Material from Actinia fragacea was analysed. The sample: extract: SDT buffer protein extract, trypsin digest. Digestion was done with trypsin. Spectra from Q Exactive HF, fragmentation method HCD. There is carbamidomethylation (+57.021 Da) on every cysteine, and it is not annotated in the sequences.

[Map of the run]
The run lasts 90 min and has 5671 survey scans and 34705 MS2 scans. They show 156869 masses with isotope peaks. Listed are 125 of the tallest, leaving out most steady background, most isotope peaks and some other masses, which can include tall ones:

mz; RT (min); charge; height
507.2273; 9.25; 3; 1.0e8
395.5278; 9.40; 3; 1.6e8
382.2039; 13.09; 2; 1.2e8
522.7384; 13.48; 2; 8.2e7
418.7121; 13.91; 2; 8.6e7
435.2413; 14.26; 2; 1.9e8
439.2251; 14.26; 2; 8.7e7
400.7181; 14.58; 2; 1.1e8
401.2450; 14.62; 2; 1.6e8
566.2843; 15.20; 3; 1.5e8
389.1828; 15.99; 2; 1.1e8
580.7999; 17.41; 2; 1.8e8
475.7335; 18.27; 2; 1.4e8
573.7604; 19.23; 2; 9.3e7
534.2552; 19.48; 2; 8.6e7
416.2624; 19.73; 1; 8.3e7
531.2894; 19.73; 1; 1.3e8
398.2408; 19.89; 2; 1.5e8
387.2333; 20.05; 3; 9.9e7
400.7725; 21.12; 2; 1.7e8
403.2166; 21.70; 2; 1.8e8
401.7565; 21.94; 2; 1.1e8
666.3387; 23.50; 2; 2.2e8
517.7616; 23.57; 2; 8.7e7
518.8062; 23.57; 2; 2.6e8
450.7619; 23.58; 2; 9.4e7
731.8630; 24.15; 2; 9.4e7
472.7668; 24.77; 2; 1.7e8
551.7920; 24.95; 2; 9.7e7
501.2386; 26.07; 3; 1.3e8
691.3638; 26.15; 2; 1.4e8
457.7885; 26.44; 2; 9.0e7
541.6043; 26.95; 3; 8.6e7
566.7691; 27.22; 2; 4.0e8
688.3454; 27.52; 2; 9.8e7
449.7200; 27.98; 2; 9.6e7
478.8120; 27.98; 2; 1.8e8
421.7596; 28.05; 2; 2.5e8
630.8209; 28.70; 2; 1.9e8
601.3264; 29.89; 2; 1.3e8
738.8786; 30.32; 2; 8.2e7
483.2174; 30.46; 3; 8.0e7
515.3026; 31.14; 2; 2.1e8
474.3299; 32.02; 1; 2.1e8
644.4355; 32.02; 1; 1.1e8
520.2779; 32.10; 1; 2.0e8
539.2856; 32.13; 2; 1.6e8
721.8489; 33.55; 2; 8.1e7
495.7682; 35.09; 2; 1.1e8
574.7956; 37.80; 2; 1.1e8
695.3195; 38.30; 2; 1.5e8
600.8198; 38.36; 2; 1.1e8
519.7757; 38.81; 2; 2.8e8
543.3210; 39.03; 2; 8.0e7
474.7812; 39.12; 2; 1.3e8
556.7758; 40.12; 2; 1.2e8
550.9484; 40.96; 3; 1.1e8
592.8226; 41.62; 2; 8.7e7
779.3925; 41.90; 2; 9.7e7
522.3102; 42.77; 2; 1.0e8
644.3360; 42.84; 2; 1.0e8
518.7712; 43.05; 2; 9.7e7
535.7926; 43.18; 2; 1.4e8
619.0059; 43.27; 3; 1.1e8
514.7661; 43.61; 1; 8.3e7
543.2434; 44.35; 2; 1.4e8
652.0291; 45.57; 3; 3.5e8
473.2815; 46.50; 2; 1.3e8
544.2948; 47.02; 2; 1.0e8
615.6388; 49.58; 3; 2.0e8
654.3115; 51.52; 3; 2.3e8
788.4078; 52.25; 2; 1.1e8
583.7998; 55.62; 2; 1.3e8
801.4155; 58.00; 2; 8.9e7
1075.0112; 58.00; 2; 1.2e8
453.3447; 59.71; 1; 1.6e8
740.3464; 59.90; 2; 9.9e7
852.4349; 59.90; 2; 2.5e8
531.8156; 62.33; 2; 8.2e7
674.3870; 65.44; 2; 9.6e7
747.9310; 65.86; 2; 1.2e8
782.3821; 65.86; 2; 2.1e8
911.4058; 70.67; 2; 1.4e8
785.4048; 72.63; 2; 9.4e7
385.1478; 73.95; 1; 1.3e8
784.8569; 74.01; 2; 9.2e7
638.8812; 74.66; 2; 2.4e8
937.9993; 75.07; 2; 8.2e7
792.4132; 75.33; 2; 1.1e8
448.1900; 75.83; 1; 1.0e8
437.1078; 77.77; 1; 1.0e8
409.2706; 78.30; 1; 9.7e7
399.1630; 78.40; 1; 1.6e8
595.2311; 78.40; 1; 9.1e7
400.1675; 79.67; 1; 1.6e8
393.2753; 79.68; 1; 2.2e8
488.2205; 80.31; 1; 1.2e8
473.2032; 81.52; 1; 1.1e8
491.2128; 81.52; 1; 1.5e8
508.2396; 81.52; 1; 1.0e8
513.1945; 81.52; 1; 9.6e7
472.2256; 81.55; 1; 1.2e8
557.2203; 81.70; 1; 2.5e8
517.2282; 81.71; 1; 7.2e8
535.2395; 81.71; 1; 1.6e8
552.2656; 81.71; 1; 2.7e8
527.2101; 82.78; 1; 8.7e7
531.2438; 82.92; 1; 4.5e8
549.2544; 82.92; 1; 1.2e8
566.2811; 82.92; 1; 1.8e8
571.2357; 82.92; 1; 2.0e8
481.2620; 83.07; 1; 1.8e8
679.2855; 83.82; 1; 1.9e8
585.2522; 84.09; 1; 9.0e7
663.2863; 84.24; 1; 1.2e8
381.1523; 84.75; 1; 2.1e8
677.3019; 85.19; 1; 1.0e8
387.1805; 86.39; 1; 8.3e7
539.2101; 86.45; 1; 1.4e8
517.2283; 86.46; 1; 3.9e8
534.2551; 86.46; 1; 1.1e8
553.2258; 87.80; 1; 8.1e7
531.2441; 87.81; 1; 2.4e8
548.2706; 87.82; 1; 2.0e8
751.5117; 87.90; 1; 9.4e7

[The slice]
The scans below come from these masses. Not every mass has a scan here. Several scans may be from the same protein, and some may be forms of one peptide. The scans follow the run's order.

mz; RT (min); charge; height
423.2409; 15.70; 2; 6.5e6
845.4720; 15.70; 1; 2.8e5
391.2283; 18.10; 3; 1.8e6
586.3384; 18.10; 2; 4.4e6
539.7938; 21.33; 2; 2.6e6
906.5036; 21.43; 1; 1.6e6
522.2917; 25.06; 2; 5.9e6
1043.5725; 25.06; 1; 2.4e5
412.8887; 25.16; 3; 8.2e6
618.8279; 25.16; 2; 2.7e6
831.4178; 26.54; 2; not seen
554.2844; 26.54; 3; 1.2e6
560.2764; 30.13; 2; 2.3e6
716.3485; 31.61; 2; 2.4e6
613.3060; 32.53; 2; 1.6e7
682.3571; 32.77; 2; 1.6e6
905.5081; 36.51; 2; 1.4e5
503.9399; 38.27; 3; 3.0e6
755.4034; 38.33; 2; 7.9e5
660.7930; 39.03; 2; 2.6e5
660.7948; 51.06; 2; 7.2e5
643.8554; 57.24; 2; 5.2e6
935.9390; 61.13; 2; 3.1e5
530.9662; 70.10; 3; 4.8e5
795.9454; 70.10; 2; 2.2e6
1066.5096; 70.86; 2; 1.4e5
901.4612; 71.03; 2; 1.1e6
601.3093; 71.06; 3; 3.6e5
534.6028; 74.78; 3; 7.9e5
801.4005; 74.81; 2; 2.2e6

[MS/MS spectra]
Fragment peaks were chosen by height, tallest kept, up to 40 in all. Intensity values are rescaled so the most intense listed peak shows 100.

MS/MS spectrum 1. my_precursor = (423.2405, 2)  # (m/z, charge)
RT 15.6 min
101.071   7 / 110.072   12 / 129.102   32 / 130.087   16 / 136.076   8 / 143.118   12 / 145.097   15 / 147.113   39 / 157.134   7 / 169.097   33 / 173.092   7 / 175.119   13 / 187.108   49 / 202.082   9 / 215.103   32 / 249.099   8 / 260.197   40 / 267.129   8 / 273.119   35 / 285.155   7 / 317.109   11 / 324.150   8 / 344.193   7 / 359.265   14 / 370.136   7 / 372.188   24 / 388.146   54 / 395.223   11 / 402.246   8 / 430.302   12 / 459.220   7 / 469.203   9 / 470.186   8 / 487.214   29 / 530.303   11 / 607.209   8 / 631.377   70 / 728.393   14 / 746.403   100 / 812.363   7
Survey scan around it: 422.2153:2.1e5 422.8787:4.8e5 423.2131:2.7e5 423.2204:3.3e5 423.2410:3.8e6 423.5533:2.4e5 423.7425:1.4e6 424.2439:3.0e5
Interpreted peaks:
y1 +K 147.113
y2 +I 260.197
y3 +V 359.265
y4 +A 430.302
y6 +SN 631.377
y7 +D 746.403
b2 +VD 215.103
b5 +SNA 487.214
y1-H2O 129.102
y1-NH3 130.087
y7-H2O 728.393
b5-H2O 469.203
b5-NH3 470.186
a2 187.108
a5 459.220
internal SN 202.082
internal SNA 273.119
internal NAV 285.155
internal DSN 317.109
internal SNAV 372.188
internal DSNA 388.146
Candidate: VDSNAVIK
ID confidence: confident, 99%
Other possibilities: none close

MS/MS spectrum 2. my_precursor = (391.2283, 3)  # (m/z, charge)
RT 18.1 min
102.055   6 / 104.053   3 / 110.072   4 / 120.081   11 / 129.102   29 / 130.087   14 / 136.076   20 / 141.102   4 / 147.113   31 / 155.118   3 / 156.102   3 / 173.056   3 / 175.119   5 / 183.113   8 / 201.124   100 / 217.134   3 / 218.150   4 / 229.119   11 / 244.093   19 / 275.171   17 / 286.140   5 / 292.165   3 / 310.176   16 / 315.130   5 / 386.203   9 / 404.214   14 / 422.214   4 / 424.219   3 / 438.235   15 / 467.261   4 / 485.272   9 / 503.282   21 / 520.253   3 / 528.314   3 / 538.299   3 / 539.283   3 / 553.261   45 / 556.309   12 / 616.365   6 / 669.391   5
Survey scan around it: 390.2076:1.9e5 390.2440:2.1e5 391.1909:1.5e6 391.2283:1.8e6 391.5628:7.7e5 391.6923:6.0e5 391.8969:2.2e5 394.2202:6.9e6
Interpreted peaks:
y1 +K 147.113
y2 +A 218.150
y3 +G 275.171
y4 +E 404.214
y5 +V 503.282
y6 +I 616.365
b4 485.272
b5 +A 556.309
b6 +I 669.391
y1-H2O 129.102
y1-NH3 130.087
y2-NH3 201.124
y4-H2O 386.203
b4-H2O 467.261
b5-H2O 538.299
b5-NH3 539.283
a5 528.314
internal VE 229.119
internal NE 244.093
internal VEG 286.140
internal NEA 315.130
imm. E 102.055
Candidate: KLNEAIVEGAK
ID confidence: confident, 99%
Other possibilities: none close

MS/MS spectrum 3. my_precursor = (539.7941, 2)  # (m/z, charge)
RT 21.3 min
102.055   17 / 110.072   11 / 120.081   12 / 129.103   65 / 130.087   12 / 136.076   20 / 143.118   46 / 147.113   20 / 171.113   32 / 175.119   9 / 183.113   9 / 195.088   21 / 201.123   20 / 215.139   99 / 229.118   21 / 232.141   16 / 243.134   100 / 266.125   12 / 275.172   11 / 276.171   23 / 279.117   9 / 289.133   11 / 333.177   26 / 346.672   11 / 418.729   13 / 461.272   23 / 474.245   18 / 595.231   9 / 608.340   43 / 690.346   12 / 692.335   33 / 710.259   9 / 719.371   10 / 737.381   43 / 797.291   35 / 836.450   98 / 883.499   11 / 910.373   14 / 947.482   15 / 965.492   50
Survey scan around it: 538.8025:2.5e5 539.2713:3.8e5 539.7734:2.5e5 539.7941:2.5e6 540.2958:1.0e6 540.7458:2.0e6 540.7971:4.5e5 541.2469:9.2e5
Interpreted peaks:
y1 +K 147.113
y3 +GE 333.177
y4 +K 461.272
y5 +F 608.340
y6 +E 737.381
y7 +V 836.450
y7^2 418.729
y8 +E 965.492
b2 +IE 243.134
y1-H2O 129.103
y1-NH3 130.087
y6-H2O 719.371
y8-H2O 947.482
y8-H2O^2 474.245
a2 215.139
internal EV-CO 201.123
internal EV 229.118
internal FK 276.171
imm. E 102.055
imm. F 120.081
Candidate: IEVEFKGEK
ID confidence: confident, 99%
Other possibilities: none close

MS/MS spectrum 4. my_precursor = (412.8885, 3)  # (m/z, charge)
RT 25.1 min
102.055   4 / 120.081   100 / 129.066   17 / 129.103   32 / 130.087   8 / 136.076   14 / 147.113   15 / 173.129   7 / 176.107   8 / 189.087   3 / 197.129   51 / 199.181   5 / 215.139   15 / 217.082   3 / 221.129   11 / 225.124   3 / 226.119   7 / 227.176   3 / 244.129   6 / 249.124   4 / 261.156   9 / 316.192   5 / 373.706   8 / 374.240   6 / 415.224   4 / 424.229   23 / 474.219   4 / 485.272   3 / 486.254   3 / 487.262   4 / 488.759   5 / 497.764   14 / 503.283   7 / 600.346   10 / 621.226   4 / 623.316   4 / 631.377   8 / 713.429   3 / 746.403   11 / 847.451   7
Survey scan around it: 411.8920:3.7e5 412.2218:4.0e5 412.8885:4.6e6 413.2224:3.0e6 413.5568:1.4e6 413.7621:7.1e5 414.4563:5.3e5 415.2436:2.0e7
Interpreted peaks:
y1 +K 147.113
y2 +N 261.156
y3 +L 374.240
y4 +E 503.283
y5 +K 631.377
y5^2 316.192
y6 +D 746.403
y6^2 373.706
y7 +T 847.451
y7^2 424.229
y8^2 +F 497.764
y1-H2O 129.103
y1-NH3 130.087
y2-NH3 244.129
y4-H2O 485.272
y4-NH3 486.254
y7-H2O^2 415.224
b2-H2O 225.124
a1 102.055
a2 215.139
internal TD-CO 189.087
internal TD 217.082
internal FT-CO 221.129
internal FT 249.124
internal TDKE 474.219
imm. F 120.081
Candidate: EIFTDKELNK
ID confidence: confident, 99%
Other possibilities: none close

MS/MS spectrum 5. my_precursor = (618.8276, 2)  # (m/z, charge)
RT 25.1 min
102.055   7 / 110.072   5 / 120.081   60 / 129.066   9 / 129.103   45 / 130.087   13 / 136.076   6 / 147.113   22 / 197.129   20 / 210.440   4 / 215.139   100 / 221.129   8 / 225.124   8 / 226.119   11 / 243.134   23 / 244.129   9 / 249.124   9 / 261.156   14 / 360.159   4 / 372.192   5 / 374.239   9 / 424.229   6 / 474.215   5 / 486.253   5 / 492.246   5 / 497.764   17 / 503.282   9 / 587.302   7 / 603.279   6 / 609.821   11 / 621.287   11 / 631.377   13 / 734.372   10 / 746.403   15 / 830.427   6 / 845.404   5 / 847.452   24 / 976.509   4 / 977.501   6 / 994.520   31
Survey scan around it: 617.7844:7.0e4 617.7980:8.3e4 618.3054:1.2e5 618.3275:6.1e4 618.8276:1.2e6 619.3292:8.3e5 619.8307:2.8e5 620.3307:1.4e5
The same neutral mass as scan 4, in a different charge state and at about the same time. The peaks in common include that scan's y2, y3, y4, y5, y6, y7, y7^2 and y8^2.
Interpreted peaks:
y1 +K 147.113
y2 +N 261.156
y3 +L 374.239
y4 +E 503.282
y5 +K 631.377
y6 +D 746.403
y7 +T 847.452
y7^2 424.229
y8 +F 994.520
y8^2 497.764
b2 +EI 243.134
b6 734.372
y1-H2O 129.103
y1-NH3 130.087
y2-NH3 244.129
y4-NH3 486.253
y7-NH3 830.427
y8-NH3 977.501
b2-H2O 225.124
b3-H2O 372.192
b7-H2O 845.404
a1 102.055
a2 215.139
parent-H2O^2 609.821
internal FT-CO 221.129
internal FT 249.124
internal FTDK 492.246
imm. F 120.081
Candidate: EIFTDKELNK
ID confidence: confident, 99%
Other possibilities: none close

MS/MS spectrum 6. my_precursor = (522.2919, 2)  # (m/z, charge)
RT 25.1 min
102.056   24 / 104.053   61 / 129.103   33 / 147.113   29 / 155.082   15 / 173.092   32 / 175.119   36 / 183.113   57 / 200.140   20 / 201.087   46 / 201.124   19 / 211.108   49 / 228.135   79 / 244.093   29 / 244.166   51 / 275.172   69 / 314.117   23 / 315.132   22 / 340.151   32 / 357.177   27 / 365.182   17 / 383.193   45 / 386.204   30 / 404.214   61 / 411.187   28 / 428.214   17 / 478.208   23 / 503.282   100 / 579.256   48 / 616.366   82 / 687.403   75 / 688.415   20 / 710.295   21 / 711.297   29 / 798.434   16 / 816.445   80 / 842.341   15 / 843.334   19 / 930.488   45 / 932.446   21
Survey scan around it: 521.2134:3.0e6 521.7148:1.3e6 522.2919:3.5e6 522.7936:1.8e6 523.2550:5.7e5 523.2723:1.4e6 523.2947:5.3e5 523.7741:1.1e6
Relative to scan 2, the neutral mass is about 128.09 Da lighter. Recurring here: that scan's y1, y3, y4, y5 and y6. Shifted by that mass: scan 2's b4 to 357.177 (b3 here), b5 to 428.214 (b4 here).
Interpreted peaks:
y1 +K 147.113
y3 +GA 275.172
y4 +E 404.214
y5 +V 503.282
y6 +I 616.366
y7 +A 687.403
y8 +E 816.445
y9 +N 930.488
b2 +LN 228.135
b3 +E 357.177
b4 +A 428.214
y1-H2O 129.103
y2-NH3 201.124
y4-H2O 386.204
y8-H2O 798.434
b2-NH3 211.108
b3-NH3 340.151
b4-NH3 411.187
a2 200.140
internal EA-CO 173.092
internal EA 201.087
internal NE 244.093
internal NEA 315.132
imm. E 102.056
Candidate: LNEAIVEGAK
ID confidence: confident, 99%
Other possibilities: none close

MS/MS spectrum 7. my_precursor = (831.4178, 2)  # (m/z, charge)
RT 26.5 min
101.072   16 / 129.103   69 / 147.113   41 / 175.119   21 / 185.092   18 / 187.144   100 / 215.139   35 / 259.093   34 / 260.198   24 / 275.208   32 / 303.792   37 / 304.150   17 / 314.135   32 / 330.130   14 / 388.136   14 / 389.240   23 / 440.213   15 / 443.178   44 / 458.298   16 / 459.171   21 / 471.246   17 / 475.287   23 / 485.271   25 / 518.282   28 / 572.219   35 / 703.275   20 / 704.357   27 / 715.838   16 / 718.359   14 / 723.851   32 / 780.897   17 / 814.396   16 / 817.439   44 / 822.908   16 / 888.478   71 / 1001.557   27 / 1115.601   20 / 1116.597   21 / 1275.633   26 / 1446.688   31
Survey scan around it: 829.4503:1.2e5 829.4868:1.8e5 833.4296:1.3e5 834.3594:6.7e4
Interpreted peaks:
y1 +K 147.113
y2 +K 275.208
y4 +AE 475.287
y6 +ND 704.357
y7 +L 817.439
y8 +A 888.478
y9 +L 1001.557
y10 +N 1115.601
y11 +C 1275.633
y13 +GN 1446.688
y13^2 723.851
b2 +TL 215.139
y1-H2O 129.103
a2 187.144
y10 M+1 1116.597
Candidate: TLGNCNLALNDAEKK with an M+1 precursor
ID confidence: fairly confident, 90%
Other possibilities: none close

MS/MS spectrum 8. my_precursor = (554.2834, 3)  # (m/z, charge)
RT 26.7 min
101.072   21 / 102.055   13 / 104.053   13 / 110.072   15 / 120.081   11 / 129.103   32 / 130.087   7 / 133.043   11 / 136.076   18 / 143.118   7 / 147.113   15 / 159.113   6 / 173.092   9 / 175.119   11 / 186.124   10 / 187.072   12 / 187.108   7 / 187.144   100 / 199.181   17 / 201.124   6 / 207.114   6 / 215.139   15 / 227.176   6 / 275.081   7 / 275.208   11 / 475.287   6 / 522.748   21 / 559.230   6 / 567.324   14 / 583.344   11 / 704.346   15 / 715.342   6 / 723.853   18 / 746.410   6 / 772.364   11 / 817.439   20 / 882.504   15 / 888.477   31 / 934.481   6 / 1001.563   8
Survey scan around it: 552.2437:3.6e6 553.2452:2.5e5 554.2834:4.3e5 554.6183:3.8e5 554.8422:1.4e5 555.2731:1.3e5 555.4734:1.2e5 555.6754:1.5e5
Interpreted peaks:
y1 +K 147.113
y2 +K 275.208
y4 +AE 475.287
y6 +ND 704.346
y7 +L 817.439
y8 +A 888.477
y9 +L 1001.563
y13^2 723.853
b2 +TL 215.139
y1-H2O 129.103
y1-NH3 130.087
y13-NH3^2 715.342
a2 187.144
internal DA 187.072
internal NC 275.081
imm. E 102.055
imm. C(cam) 133.043
Candidate: TLGNCNLALNDAEKK
ID confidence: confident, 99%
Other possibilities: none close

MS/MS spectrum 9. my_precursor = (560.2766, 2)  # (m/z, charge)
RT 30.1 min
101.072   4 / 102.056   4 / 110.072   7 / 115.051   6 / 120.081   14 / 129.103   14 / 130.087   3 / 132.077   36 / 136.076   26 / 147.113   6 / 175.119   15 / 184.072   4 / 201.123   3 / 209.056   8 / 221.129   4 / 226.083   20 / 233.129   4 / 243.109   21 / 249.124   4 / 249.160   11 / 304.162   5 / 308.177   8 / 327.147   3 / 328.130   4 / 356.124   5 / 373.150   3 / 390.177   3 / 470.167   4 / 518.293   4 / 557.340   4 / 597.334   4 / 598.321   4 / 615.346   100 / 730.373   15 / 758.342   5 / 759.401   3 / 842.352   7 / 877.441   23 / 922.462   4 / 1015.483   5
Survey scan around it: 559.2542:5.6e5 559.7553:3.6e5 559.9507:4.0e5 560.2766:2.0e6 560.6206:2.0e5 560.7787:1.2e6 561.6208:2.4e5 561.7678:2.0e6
Interpreted peaks:
y1 +R 175.119
y2 +E 304.162
y4 +TI 518.293
y5 +P 615.346
y5^2 308.177
y6 +D 730.373
y7 +F 877.441
b2 +NQ 243.109
b3 +F 390.177
y5-H2O 597.334
y5-NH3 598.321
b2-NH3 226.083
b3-NH3 373.150
imm. Q 101.072
imm. E 102.056
imm. F 120.081
Candidate: NQFDPTIER
ID confidence: confident, 99%
Other possibilities: none close

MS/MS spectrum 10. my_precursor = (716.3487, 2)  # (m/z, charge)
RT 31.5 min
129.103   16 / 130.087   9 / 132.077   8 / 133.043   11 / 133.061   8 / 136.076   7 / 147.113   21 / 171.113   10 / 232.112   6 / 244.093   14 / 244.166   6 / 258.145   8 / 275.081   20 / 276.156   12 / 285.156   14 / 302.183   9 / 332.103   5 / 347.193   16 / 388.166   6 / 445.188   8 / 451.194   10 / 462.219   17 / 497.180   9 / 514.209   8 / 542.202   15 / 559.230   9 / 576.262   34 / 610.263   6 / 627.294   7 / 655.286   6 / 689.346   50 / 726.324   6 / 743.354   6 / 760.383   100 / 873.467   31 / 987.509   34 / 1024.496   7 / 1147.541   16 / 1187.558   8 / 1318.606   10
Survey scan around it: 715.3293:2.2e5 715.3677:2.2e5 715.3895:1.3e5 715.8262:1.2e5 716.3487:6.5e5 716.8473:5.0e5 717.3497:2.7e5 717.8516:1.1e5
Interpreted peaks:
y1 +K 147.113
y2 +E 276.156
y3 +A 347.193
y4 +D 462.219
y5 +N 576.262
y6 +L 689.346
y7 +A 760.383
y8 +L 873.467
y9 +N 987.509
y10 +C 1147.541
y12 +GN 1318.606
b2 +LG 171.113
b3 +N 285.156
b4 +C 445.188
b5 +N 559.230
b7 +LA 743.354
y1-H2O 129.103
y1-NH3 130.087
y2-H2O 258.145
b5-NH3 542.202
b6-NH3 655.286
b7-NH3 726.324
internal NC 275.081
internal GNC 332.103
internal CNL 388.166
imm. C(cam) 133.043
Candidate: LGNCNLALNDAEK
ID confidence: confident, 99%
Other possibilities: none close

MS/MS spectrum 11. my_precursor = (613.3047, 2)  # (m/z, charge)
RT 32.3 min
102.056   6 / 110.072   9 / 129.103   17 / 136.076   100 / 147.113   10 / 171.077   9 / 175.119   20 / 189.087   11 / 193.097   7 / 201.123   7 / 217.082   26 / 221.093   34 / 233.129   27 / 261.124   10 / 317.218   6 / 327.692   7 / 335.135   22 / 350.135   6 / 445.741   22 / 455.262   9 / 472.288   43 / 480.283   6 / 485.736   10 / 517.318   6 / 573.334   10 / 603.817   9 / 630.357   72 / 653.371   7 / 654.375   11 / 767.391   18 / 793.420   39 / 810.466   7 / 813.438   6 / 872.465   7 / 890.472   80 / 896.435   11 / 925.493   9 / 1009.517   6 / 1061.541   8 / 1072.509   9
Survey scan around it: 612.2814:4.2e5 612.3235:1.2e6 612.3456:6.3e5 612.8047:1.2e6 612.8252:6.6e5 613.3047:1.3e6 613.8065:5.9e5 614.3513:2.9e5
Interpreted peaks:
y1 +K 147.113
y3 +AV 317.218
y4 +Y 480.283
y7 +TAD 767.391
y8 +E 896.435
y9 +L 1009.517
b2 +TD 217.082
y1-H2O 129.103
a2 189.087
internal ADY 350.135
imm. E 102.056
imm. Y 136.076
Candidate: TDLETADYAVK
ID confidence: fairly confident, 90%
Other possibilities: none close

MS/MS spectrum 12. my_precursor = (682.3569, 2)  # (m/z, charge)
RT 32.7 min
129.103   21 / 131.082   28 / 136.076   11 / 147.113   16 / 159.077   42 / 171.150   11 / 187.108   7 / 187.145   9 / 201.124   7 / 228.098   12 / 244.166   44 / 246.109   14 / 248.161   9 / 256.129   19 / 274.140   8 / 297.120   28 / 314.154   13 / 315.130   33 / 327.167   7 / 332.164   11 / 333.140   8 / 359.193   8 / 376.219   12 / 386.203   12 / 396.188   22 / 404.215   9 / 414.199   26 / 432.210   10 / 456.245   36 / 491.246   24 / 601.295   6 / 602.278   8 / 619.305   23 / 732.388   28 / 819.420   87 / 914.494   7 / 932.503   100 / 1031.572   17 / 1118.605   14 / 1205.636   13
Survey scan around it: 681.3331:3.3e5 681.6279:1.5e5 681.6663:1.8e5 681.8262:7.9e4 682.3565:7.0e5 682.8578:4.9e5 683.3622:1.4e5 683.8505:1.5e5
Interpreted peaks:
y1 +K 147.113
y2 +T 248.161
y3 +Q 376.219
y4 +D 491.246
y5 +Q 619.305
y6 +L 732.388
y7 +S 819.420
y8 +L 932.503
y9 +V 1031.572
y10 +S 1118.605
y11 +S 1205.636
b2 +SA 159.077
b3 +S 246.109
b4 +S 333.140
b5 +V 432.210
y1-H2O 129.103
y3-NH3 359.193
y5-H2O 601.295
y5-NH3 602.278
y8-H2O 914.494
b3-H2O 228.098
b4-H2O 315.130
b5-H2O 414.199
a2 131.082
a5 404.215
internal SV 187.108
internal LS 201.124
internal SSV-H2O 256.129
internal SSV 274.140
Candidate: SASSVLSLQDQTK
ID confidence: confident, 99%
Other possibilities: none close

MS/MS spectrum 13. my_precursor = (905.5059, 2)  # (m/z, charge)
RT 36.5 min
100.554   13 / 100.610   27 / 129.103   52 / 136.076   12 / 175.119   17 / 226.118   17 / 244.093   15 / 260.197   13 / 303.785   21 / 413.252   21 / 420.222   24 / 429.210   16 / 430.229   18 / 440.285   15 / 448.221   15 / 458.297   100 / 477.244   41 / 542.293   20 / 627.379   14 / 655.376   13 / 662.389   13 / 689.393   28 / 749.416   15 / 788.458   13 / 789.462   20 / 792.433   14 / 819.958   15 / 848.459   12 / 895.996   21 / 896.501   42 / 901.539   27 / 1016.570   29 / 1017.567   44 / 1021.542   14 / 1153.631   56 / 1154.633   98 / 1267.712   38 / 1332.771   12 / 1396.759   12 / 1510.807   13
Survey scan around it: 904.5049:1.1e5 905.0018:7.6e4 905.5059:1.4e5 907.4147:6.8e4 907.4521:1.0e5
Interpreted peaks:
y1 +R 175.119
y4 +GST 420.222
y5 +G 477.244
y7 +LV 689.393
y8 +V 788.458
y9 +I 901.539
y10 +D 1016.570
y11 +H 1153.631
b4 413.252
b5 +E 542.293
b6 +I 655.376
b7 +H 792.433
a6 627.379
parent-NH3^2 895.996
internal GKNE 429.210
y8 M+1 789.462
parent-NH3^2 M+1 896.501
y10 M+1 1017.567
y11 M+1 1154.633
Candidate: LGKNEIHDIVLVGGSTR with an M+2 precursor
ID confidence: confident, 98%
Other possibilities: none close

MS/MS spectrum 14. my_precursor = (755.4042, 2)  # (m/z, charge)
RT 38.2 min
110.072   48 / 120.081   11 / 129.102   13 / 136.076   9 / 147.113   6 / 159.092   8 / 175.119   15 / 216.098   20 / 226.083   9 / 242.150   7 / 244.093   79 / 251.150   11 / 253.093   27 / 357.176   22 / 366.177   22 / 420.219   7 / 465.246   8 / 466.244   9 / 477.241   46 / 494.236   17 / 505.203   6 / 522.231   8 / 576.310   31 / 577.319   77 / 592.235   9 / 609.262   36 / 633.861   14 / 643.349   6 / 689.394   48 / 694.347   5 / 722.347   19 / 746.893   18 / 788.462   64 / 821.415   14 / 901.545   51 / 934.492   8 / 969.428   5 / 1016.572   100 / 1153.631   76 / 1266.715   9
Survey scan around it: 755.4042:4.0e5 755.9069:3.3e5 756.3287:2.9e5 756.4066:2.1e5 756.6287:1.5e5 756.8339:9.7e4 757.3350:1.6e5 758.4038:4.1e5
Interpreted peaks:
y1 +R 175.119
y4 +GST 420.219
y5 +G 477.241
y6 +V 576.310
y7 +L 689.394
y8 +V 788.462
y9 +I 901.545
y10 +D 1016.572
y11 +H 1153.631
y11^2 577.319
y12 +I 1266.715
y12^2 633.861
b2 +NE 244.093
b3 +I 357.176
b4 +H 494.236
b5 +D 609.262
b6 +I 722.347
b7 +V 821.415
b8 +L 934.492
b2-H2O 226.083
b5-NH3 592.235
a2 216.098
a4 466.244
a6 694.347
parent-NH3^2 746.893
internal IH 251.150
internal HD 253.093
internal IHD 366.177
internal HDIV 465.246
imm. H 110.072
Candidate: NEIHDIVLVGGSTR
ID confidence: confident, 99%
Other possibilities: none close

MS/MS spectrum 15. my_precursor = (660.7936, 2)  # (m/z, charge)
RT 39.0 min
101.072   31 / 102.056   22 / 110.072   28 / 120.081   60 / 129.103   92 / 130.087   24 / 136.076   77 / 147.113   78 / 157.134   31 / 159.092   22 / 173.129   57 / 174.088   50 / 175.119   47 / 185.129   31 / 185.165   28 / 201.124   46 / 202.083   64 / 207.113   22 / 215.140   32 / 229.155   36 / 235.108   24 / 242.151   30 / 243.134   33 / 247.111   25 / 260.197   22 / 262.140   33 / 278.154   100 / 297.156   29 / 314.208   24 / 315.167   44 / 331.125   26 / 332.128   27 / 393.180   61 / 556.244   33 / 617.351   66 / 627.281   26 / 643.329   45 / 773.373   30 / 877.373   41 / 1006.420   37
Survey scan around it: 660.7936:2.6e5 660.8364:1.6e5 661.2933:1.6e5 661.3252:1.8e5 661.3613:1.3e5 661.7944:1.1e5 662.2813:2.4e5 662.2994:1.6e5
Interpreted peaks:
y1 +K 147.113
y2 +M 278.154
y3 +N[Deamidated] 393.180
y4 +Y 556.244
y5 +A 627.281
y7 +SY 877.373
y8 +E 1006.420
b2 +NS 202.083
b3 +L 315.167
y1-H2O 129.103
y1-NH3 130.087
b3-H2O 297.156
a2 174.088
internal SL-CO 173.129
internal SL 201.124
internal YA-CO 207.113
internal LE-CO 215.140
internal YA 235.108
internal LE 243.134
imm. E 102.056
imm. Y 136.076
Candidate: NSLESYAYN[Deamidated]MK
ID confidence: confident, 99%
Other possibilities: none close

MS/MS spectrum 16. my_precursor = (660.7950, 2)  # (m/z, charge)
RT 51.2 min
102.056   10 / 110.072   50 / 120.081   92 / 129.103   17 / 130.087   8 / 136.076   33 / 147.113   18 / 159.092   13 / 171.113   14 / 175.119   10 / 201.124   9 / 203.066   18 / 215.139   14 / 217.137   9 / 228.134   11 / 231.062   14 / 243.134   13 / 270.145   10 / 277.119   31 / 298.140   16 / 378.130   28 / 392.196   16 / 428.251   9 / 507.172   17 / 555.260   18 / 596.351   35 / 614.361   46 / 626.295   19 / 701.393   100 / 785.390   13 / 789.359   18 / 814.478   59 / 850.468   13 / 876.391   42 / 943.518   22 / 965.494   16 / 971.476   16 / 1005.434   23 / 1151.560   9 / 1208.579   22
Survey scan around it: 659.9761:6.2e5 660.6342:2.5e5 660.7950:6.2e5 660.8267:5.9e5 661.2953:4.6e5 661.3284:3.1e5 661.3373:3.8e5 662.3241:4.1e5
Interpreted peaks:
y1 +K 147.113
y3 +NM 392.196
y4 +Y 555.260
y5 +A 626.295
y6 +Y 789.359
y7 +S 876.391
y8 +E 1005.434
b2 +N[Deamidated]S 203.066
y1-H2O 129.103
y1-NH3 130.087
b3-H2O 298.140
imm. E 102.056
imm. Y 136.076
Candidate: N[Deamidated]SLESYAYNMK
ID confidence: confident, 98%
Other possibilities: none close

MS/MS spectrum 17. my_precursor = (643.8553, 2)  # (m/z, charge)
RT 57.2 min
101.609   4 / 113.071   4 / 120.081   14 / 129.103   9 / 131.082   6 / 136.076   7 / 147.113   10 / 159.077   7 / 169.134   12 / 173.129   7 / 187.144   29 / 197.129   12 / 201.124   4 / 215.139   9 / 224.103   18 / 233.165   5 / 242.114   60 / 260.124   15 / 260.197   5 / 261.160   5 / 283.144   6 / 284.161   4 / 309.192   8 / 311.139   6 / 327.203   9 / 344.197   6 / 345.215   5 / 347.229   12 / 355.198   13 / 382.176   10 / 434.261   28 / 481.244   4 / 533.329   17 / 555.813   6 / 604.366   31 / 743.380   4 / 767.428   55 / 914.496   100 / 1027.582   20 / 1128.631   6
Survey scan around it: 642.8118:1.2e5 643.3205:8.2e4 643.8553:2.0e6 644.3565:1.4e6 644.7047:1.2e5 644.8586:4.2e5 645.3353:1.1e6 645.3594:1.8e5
Interpreted peaks:
y1 +K 147.113
y2 +L 260.197
y3 +S 347.229
y4 +S 434.261
y5 +V 533.329
y6 +A 604.366
y7 +Y 767.428
y8 +F 914.496
y9 +I 1027.582
y10 +T 1128.631
b2 +AS 159.077
b3 +T 260.124
y1-H2O 129.103
y10-H2O^2 555.813
b3-H2O 242.114
b4-H2O 355.198
a2 131.082
internal SL-CO 173.129
internal TI-CO 187.144
internal TI-H2O 197.129
internal SL 201.124
internal TI 215.139
internal IF-CO 233.165
internal IF 261.160
internal FY-CO 283.144
internal FY 311.139
internal FYA 382.176
internal FYAV 481.244
imm. F 120.081
imm. Y 136.076
Candidate: ASTIFYAVSSLK
ID confidence: confident, 99%
Other possibilities: none close

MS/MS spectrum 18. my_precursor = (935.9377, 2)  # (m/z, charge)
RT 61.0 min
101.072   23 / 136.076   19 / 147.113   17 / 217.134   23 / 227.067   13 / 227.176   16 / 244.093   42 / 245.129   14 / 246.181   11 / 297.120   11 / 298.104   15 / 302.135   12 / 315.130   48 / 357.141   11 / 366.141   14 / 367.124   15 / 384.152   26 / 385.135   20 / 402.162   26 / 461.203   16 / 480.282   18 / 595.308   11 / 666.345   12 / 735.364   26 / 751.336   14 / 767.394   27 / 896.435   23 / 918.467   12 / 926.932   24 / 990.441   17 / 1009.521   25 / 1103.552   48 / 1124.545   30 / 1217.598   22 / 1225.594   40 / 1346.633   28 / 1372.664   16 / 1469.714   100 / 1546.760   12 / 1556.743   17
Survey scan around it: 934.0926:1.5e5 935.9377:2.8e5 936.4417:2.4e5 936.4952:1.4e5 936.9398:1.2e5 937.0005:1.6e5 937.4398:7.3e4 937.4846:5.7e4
Compared with scan 11, this peptide measures about 645.27 Da heavier. The peaks in common include that scan's y1, y4, y7, y8 and y9.
Interpreted peaks:
y1 +K 147.113
y2 +V 246.181
y4 +YA 480.282
y5 +D 595.308
y6 +A 666.345
y7 +T 767.394
y8 +E 896.435
y9 +L 1009.521
y10 +D 1124.545
y11 +T 1225.594
y12 +F 1372.664
y13 +P 1469.714
y13^2 735.364
y14 +S 1556.743
b2 +QD 244.093
b3 +A 315.130
b4 +S 402.162
b2-NH3 227.067
b3-H2O 297.120
b3-NH3 298.104
b4-H2O 384.152
b4-NH3 385.135
a1 101.072
parent-H2O^2 926.932
internal PF-CO 217.134
internal PF 245.129
internal ETA 302.135
internal PFTD 461.203
imm. Y 136.076
Candidate: QDASPFTDLETADYAVK
ID confidence: confident, 99%
Other possibilities: none close

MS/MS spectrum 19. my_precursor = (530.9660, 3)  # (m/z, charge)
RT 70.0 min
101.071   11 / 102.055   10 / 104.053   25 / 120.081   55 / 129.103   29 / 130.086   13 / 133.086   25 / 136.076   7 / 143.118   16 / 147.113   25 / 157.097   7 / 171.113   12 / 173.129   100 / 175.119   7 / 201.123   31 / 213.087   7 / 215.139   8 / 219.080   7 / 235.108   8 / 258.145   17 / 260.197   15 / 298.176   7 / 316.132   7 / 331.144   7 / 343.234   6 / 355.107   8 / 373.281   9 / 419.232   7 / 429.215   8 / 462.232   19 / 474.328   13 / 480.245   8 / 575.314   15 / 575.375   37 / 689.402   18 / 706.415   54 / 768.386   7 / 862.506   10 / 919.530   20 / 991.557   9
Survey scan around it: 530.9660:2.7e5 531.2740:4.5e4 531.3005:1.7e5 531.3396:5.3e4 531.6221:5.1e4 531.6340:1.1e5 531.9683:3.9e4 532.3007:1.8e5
Interpreted peaks:
y1 +K 147.113
y2 +I 260.197
y3 +L 373.281
y4 +T 474.328
y5 +T 575.375
y6 +M 706.415
y8 +GV 862.506
y9 +G 919.530
b2 +SL 201.123
b3 +G 258.145
y1-H2O 129.103
y1-NH3 130.086
b9-H2O 768.386
a2 173.129
internal LG-CO 143.118
internal GV 157.097
internal LG 171.113
internal TL 215.139
imm. E 102.055
imm. M 104.053
Candidate: SLGLETAGGVMTTLIK
ID confidence: confident, 99%
Other possibilities: none close

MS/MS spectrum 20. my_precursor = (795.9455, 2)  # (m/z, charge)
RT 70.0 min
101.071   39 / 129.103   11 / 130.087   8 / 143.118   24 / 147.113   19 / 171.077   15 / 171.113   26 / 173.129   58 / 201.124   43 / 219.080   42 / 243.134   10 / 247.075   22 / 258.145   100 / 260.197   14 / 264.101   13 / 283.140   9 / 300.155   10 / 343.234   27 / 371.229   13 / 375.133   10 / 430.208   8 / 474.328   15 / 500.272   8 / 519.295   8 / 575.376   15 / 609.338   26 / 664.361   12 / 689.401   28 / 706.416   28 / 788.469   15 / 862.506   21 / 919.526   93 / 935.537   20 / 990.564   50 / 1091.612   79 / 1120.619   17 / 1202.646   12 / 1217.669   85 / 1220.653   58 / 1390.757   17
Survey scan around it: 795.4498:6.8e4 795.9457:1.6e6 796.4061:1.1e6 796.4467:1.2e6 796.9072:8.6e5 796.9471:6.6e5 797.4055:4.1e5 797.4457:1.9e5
Same neutral mass as scan 19, in a different charge state and at about the same time. The peaks in common include scan 19's b3, y1, y2, y4, y5, y6, y8 and y9.
Interpreted peaks:
y1 +K 147.113
y2 +I 260.197
y4 +TL 474.328
y5 +T 575.376
y6 +M 706.416
y8 +GV 862.506
y9 +G 919.526
y10 +A 990.564
y11 +T 1091.612
y12 +E 1220.653
y14 +GL 1390.757
b2 +SL 201.124
b3 +G 258.145
b4 +L 371.229
b5 +E 500.272
y1-H2O 129.103
y1-NH3 130.087
y12-H2O 1202.646
a2 173.129
a4 343.234
internal LG-CO 143.118
internal LG 171.113
internal LE 243.134
internal GLE 300.155
Candidate: SLGLETAGGVMTTLIK
ID confidence: confident, 99%
Other possibilities: none close

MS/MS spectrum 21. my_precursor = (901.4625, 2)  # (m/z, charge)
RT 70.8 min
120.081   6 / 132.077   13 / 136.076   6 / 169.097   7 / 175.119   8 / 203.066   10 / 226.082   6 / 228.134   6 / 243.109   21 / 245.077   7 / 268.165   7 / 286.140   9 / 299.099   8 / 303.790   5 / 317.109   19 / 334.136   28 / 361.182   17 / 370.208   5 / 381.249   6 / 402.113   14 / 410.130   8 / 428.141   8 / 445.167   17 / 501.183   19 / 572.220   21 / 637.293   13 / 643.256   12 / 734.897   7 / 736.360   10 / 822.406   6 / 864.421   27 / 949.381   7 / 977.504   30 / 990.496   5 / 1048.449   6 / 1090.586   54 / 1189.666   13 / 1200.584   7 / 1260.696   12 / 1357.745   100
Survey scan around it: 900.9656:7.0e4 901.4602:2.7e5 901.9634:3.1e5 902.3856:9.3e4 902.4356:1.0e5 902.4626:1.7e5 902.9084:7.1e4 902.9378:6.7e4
Interpreted peaks:
y1 +R 175.119
y3 +GE 361.182
y5 +FE 637.293
y6 +V 736.360
y7 +Q 864.421
y8 +I 977.504
y9 +L 1090.586
y10 +V 1189.666
y11 +A 1260.696
y12 +P 1357.745
b2 +SD 203.066
b3 +N 317.109
b4 +Q 445.167
y13-NH3^2 734.897
b3-H2O 299.099
b4-NH3 428.141
internal PA 169.097
internal QV 228.134
internal NQ 243.109
internal PAV 268.165
internal PAVL 381.249
imm. F 120.081
Candidate: SDNQPAVLIQVFEGER
ID confidence: confident, 99%
Other possibilities: none close

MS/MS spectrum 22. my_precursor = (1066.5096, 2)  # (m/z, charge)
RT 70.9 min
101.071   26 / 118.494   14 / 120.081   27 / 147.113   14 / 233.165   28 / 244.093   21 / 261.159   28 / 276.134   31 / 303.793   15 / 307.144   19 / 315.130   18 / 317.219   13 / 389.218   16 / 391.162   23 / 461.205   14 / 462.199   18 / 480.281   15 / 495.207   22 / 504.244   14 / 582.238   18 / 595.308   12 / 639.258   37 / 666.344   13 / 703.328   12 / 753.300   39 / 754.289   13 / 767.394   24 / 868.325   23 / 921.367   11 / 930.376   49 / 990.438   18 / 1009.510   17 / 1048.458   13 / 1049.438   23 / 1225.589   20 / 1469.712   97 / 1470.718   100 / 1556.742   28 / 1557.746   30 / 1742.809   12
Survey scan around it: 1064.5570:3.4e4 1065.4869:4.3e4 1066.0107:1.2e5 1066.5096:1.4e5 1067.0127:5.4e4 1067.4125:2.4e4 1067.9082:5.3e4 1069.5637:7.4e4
Interpreted peaks:
y1 +K 147.113
y3 +AV 317.219
y4 +Y 480.281
y5 +D 595.308
y6 +A 666.344
y7 +T 767.394
y9 +LE 1009.510
y11 +TD 1225.589
y13 +PF 1469.712
y14 +S 1556.742
y16 +DA 1742.809
b2 +IF 261.159
b3 +Q 389.218
b4 +D 504.244
a2 233.165
internal QD 244.093
internal FQ 276.134
internal QDA 315.130
internal FQD 391.162
internal PFTD 461.205
internal FQDA 462.199
internal PFTDLE 703.328
imm. Q 101.071
imm. F 120.081
y13 M+1 1470.718
y14 M+1 1557.746
Candidate: IFQDASPFTDLETADYAVK with an M+1 precursor
ID confidence: fairly confident, 90%
Other possibilities: none close

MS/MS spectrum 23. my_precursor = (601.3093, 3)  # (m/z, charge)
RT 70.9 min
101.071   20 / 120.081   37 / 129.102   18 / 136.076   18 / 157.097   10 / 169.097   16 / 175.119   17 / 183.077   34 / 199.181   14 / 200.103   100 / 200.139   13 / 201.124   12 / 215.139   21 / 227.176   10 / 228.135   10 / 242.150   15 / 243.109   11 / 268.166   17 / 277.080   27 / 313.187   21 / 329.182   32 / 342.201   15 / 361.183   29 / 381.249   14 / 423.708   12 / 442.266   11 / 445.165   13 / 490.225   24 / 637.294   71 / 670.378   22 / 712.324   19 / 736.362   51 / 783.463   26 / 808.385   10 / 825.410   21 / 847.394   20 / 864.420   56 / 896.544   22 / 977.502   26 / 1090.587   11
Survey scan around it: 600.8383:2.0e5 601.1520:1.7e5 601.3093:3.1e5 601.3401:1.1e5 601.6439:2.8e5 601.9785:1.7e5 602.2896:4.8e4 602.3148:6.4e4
Same neutral mass as scan 21, at another charge and at about the same time. Shared peaks include that scan's b4, y1, y3, y5, y6, y7, y8 and y9.
Interpreted peaks:
y1 +R 175.119
y3 +GE 361.183
y4 +E 490.225
y5 +F 637.294
y6 +V 736.362
y7 +Q 864.420
y8 +I 977.502
y9 +L 1090.587
b4 445.165
b7 +PAV 712.324
b8 +L 825.410
y7-NH3 847.394
y7-H2O^2 423.708
y12-H2O^2 670.378
b8-NH3 808.385
internal PA 169.097
internal LI-CO 199.181
internal QV-CO 200.139
internal LI 227.176
internal QV 228.135
internal IQ 242.150
internal NQ 243.109
internal PAV 268.166
internal PAVL 381.249
imm. Q 101.071
imm. F 120.081
Candidate: SDNQPAVLIQVFEGER
ID confidence: confident, 99%
Other possibilities: none close

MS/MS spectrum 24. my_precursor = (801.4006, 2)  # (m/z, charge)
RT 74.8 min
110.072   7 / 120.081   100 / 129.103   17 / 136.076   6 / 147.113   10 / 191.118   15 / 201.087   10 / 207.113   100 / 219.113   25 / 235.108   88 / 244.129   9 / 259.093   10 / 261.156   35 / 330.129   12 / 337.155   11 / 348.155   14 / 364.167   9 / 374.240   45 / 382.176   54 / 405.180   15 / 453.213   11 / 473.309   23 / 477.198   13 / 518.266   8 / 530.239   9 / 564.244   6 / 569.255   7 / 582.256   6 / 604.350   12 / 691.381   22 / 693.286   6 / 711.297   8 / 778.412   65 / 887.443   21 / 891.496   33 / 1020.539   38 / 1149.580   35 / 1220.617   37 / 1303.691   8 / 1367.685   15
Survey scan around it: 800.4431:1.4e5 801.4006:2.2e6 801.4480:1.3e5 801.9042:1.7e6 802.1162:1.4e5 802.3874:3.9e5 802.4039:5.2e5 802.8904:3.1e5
Interpreted peaks:
y1 +K 147.113
y2 +N 261.156
y3 +L 374.240
y4 +V 473.309
y5 +M 604.350
y6 +S 691.381
y7 +S 778.412
y8 +I 891.496
y9 +E 1020.539
y10 +E 1149.580
y11 +A 1220.617
y12 +F 1367.685
b2 +SF 235.108
b3 +F 382.176
b4 +A 453.213
b5 +E 582.256
b6 +E 711.297
y1-H2O 129.103
y2-NH3 244.129
b3-H2O 364.167
b5-H2O 564.244
b6-H2O 693.286
a2 207.113
internal FA-CO 191.118
internal AE 201.087
internal FA 219.113
internal EE 259.093
internal AEE 330.129
internal FAE 348.155
internal SSMV 405.180
internal FAEE 477.198
imm. F 120.081
Candidate: SFFAEEISSMVLNK
ID confidence: confident, 99%
Other possibilities: none close

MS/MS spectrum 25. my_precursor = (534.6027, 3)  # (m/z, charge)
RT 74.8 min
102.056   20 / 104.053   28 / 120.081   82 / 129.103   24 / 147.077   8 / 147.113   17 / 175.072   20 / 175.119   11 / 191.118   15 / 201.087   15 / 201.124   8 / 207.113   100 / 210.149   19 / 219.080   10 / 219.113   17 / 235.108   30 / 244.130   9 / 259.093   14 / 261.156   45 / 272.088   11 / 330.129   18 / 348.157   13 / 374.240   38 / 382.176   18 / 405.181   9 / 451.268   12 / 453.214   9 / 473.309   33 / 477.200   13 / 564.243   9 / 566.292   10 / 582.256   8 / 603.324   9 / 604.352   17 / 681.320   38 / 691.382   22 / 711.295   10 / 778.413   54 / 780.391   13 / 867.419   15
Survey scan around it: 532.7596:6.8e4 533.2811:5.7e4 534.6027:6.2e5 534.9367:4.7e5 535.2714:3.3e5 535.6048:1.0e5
The same neutral mass as scan 24, in a different charge state and at about the same time. The peaks in common include scan 24's b6, y1, y2, y3, y4, y5, y6 and y7.
Interpreted peaks:
y1 +K 147.113
y2 +N 261.156
y3 +L 374.240
y4 +V 473.309
y5 +M 604.352
y6 +S 691.382
y7 +S 778.413
b2 +SF 235.108
b3 +F 382.176
b4 +A 453.214
b5 +E 582.256
b6 +E 711.295
y1-H2O 129.103
y2-NH3 244.130
y10-H2O^2 566.292
b5-H2O 564.243
a2 207.113
internal SS-CO 147.077
internal SS 175.072
internal FA-CO 191.118
internal AE 201.087
internal IS 201.124
internal SM 219.080
internal FA 219.113
internal EE 259.093
internal AEE 330.129
internal FAE 348.157
internal SSMV 405.181
internal FAEE 477.200
imm. E 102.056
imm. M 104.053
imm. F 120.081
Candidate: SFFAEEISSMVLNK
ID confidence: confident, 99%
Other possibilities: none close

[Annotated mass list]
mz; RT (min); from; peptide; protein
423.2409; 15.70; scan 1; VDSNAVIK; Dolichyl-diphosphooligosaccharide--protein glycosyltransferase subunit 2 (A0A6P8HJS3)
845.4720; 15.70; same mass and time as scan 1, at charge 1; VDSNAVIK; Dolichyl-diphosphooligosaccharide--protein glycosyltransferase subunit 2 (A0A6P8HJS3)
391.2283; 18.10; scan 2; KLNEAIVEGAK; Dolichyl-diphosphooligosaccharide--protein glycosyltransferase subunit 2 (A0A6P8HJS3)
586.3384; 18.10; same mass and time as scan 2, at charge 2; KLNEAIVEGAK; Dolichyl-diphosphooligosaccharide--protein glycosyltransferase subunit 2 (A0A6P8HJS3)
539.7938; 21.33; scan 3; IEVEFKGEK; Heat shock cognate 71 kDa protein (A0A6P8HFH9)
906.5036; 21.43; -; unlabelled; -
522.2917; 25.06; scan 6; LNEAIVEGAK; Dolichyl-diphosphooligosaccharide--protein glycosyltransferase subunit 2 (A0A6P8HJS3)
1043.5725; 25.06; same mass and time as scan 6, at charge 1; LNEAIVEGAK; Dolichyl-diphosphooligosaccharide--protein glycosyltransferase subunit 2 (A0A6P8HJS3)
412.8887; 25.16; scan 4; EIFTDKELNK; Heat shock cognate 71 kDa protein (A0A6P8HFH9)
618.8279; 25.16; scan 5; EIFTDKELNK; Heat shock cognate 71 kDa protein (A0A6P8HFH9)
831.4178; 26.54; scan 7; TLGNCNLALNDAEKK with an M+1 precursor; Dolichyl-diphosphooligosaccharide--protein glycosyltransferase subunit 2 (A0A6P8HJS3)
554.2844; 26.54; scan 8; TLGNCNLALNDAEKK; Dolichyl-diphosphooligosaccharide--protein glycosyltransferase subunit 2 (A0A6P8HJS3)
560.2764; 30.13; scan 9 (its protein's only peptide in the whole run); NQFDPTIER; Carboxypeptidase B-like (A0A6P8IEI9) (rests on one peptide)
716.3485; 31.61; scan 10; LGNCNLALNDAEK; Dolichyl-diphosphooligosaccharide--protein glycosyltransferase subunit 2 (A0A6P8HJS3)
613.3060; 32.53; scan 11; TDLETADYAVK; Dolichyl-diphosphooligosaccharide--protein glycosyltransferase subunit 2 (A0A6P8HJS3)
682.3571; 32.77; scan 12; SASSVLSLQDQTK; Dolichyl-diphosphooligosaccharide--protein glycosyltransferase subunit 2 (A0A6P8HJS3)
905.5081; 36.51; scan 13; LGKNEIHDIVLVGGSTR with an M+2 precursor; Heat shock cognate 71 kDa protein (A0A6P8HFH9)
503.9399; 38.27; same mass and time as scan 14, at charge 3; NEIHDIVLVGGSTR; Heat shock cognate 71 kDa protein (A0A6P8HFH9)
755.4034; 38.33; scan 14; NEIHDIVLVGGSTR; Heat shock cognate 71 kDa protein (A0A6P8HFH9)
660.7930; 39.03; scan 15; NSLESYAYN[Deamidated]MK; Heat shock cognate 71 kDa protein (A0A6P8HFH9)
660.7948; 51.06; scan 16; N[Deamidated]SLESYAYNMK; Heat shock cognate 71 kDa protein (A0A6P8HFH9)
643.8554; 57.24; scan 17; ASTIFYAVSSLK; Dolichyl-diphosphooligosaccharide--protein glycosyltransferase subunit 2 (A0A6P8HJS3)
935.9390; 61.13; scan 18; QDASPFTDLETADYAVK; Dolichyl-diphosphooligosaccharide--protein glycosyltransferase subunit 2 (A0A6P8HJS3)
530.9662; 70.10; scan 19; SLGLETAGGVMTTLIK; Heat shock cognate 71 kDa protein (A0A6P8HFH9)
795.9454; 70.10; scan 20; SLGLETAGGVMTTLIK; Heat shock cognate 71 kDa protein (A0A6P8HFH9)
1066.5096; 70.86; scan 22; IFQDASPFTDLETADYAVK with an M+1 precursor; Dolichyl-diphosphooligosaccharide--protein glycosyltransferase subunit 2 (A0A6P8HJS3)
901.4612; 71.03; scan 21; SDNQPAVLIQVFEGER; Heat shock cognate 71 kDa protein (A0A6P8HFH9)
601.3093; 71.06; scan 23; SDNQPAVLIQVFEGER; Heat shock cognate 71 kDa protein (A0A6P8HFH9)
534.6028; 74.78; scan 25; SFFAEEISSMVLNK; Heat shock cognate 71 kDa protein (A0A6P8HFH9)
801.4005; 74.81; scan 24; SFFAEEISSMVLNK; Heat shock cognate 71 kDa protein (A0A6P8HFH9)

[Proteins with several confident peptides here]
- Scans 1, 2, 6, 7, 8, 10, 11, 12, 17, 18 and 22: 10 peptides of Dolichyl-diphosphooligosaccharide--protein glycosyltransferase subunit 2 (LOC116290094, A0A6P8HJS3, Actinia tenebrosa). These scans cover residues 22-34, 38-56, 96-132 and 138-145 of its 652 residues.
- Scans 3, 4, 5, 13, 14, 15, 16, 19, 20, 21, 23, 24 and 25: 8 peptides of Heat shock cognate 71 kDa protein (LOC116288647, A0A6P8HFH9, Actinia tenebrosa). These scans cover residues 103-111, 113-126, 326-342, 352-361, 400-415, 432-447 and 540-550 of its 647 residues.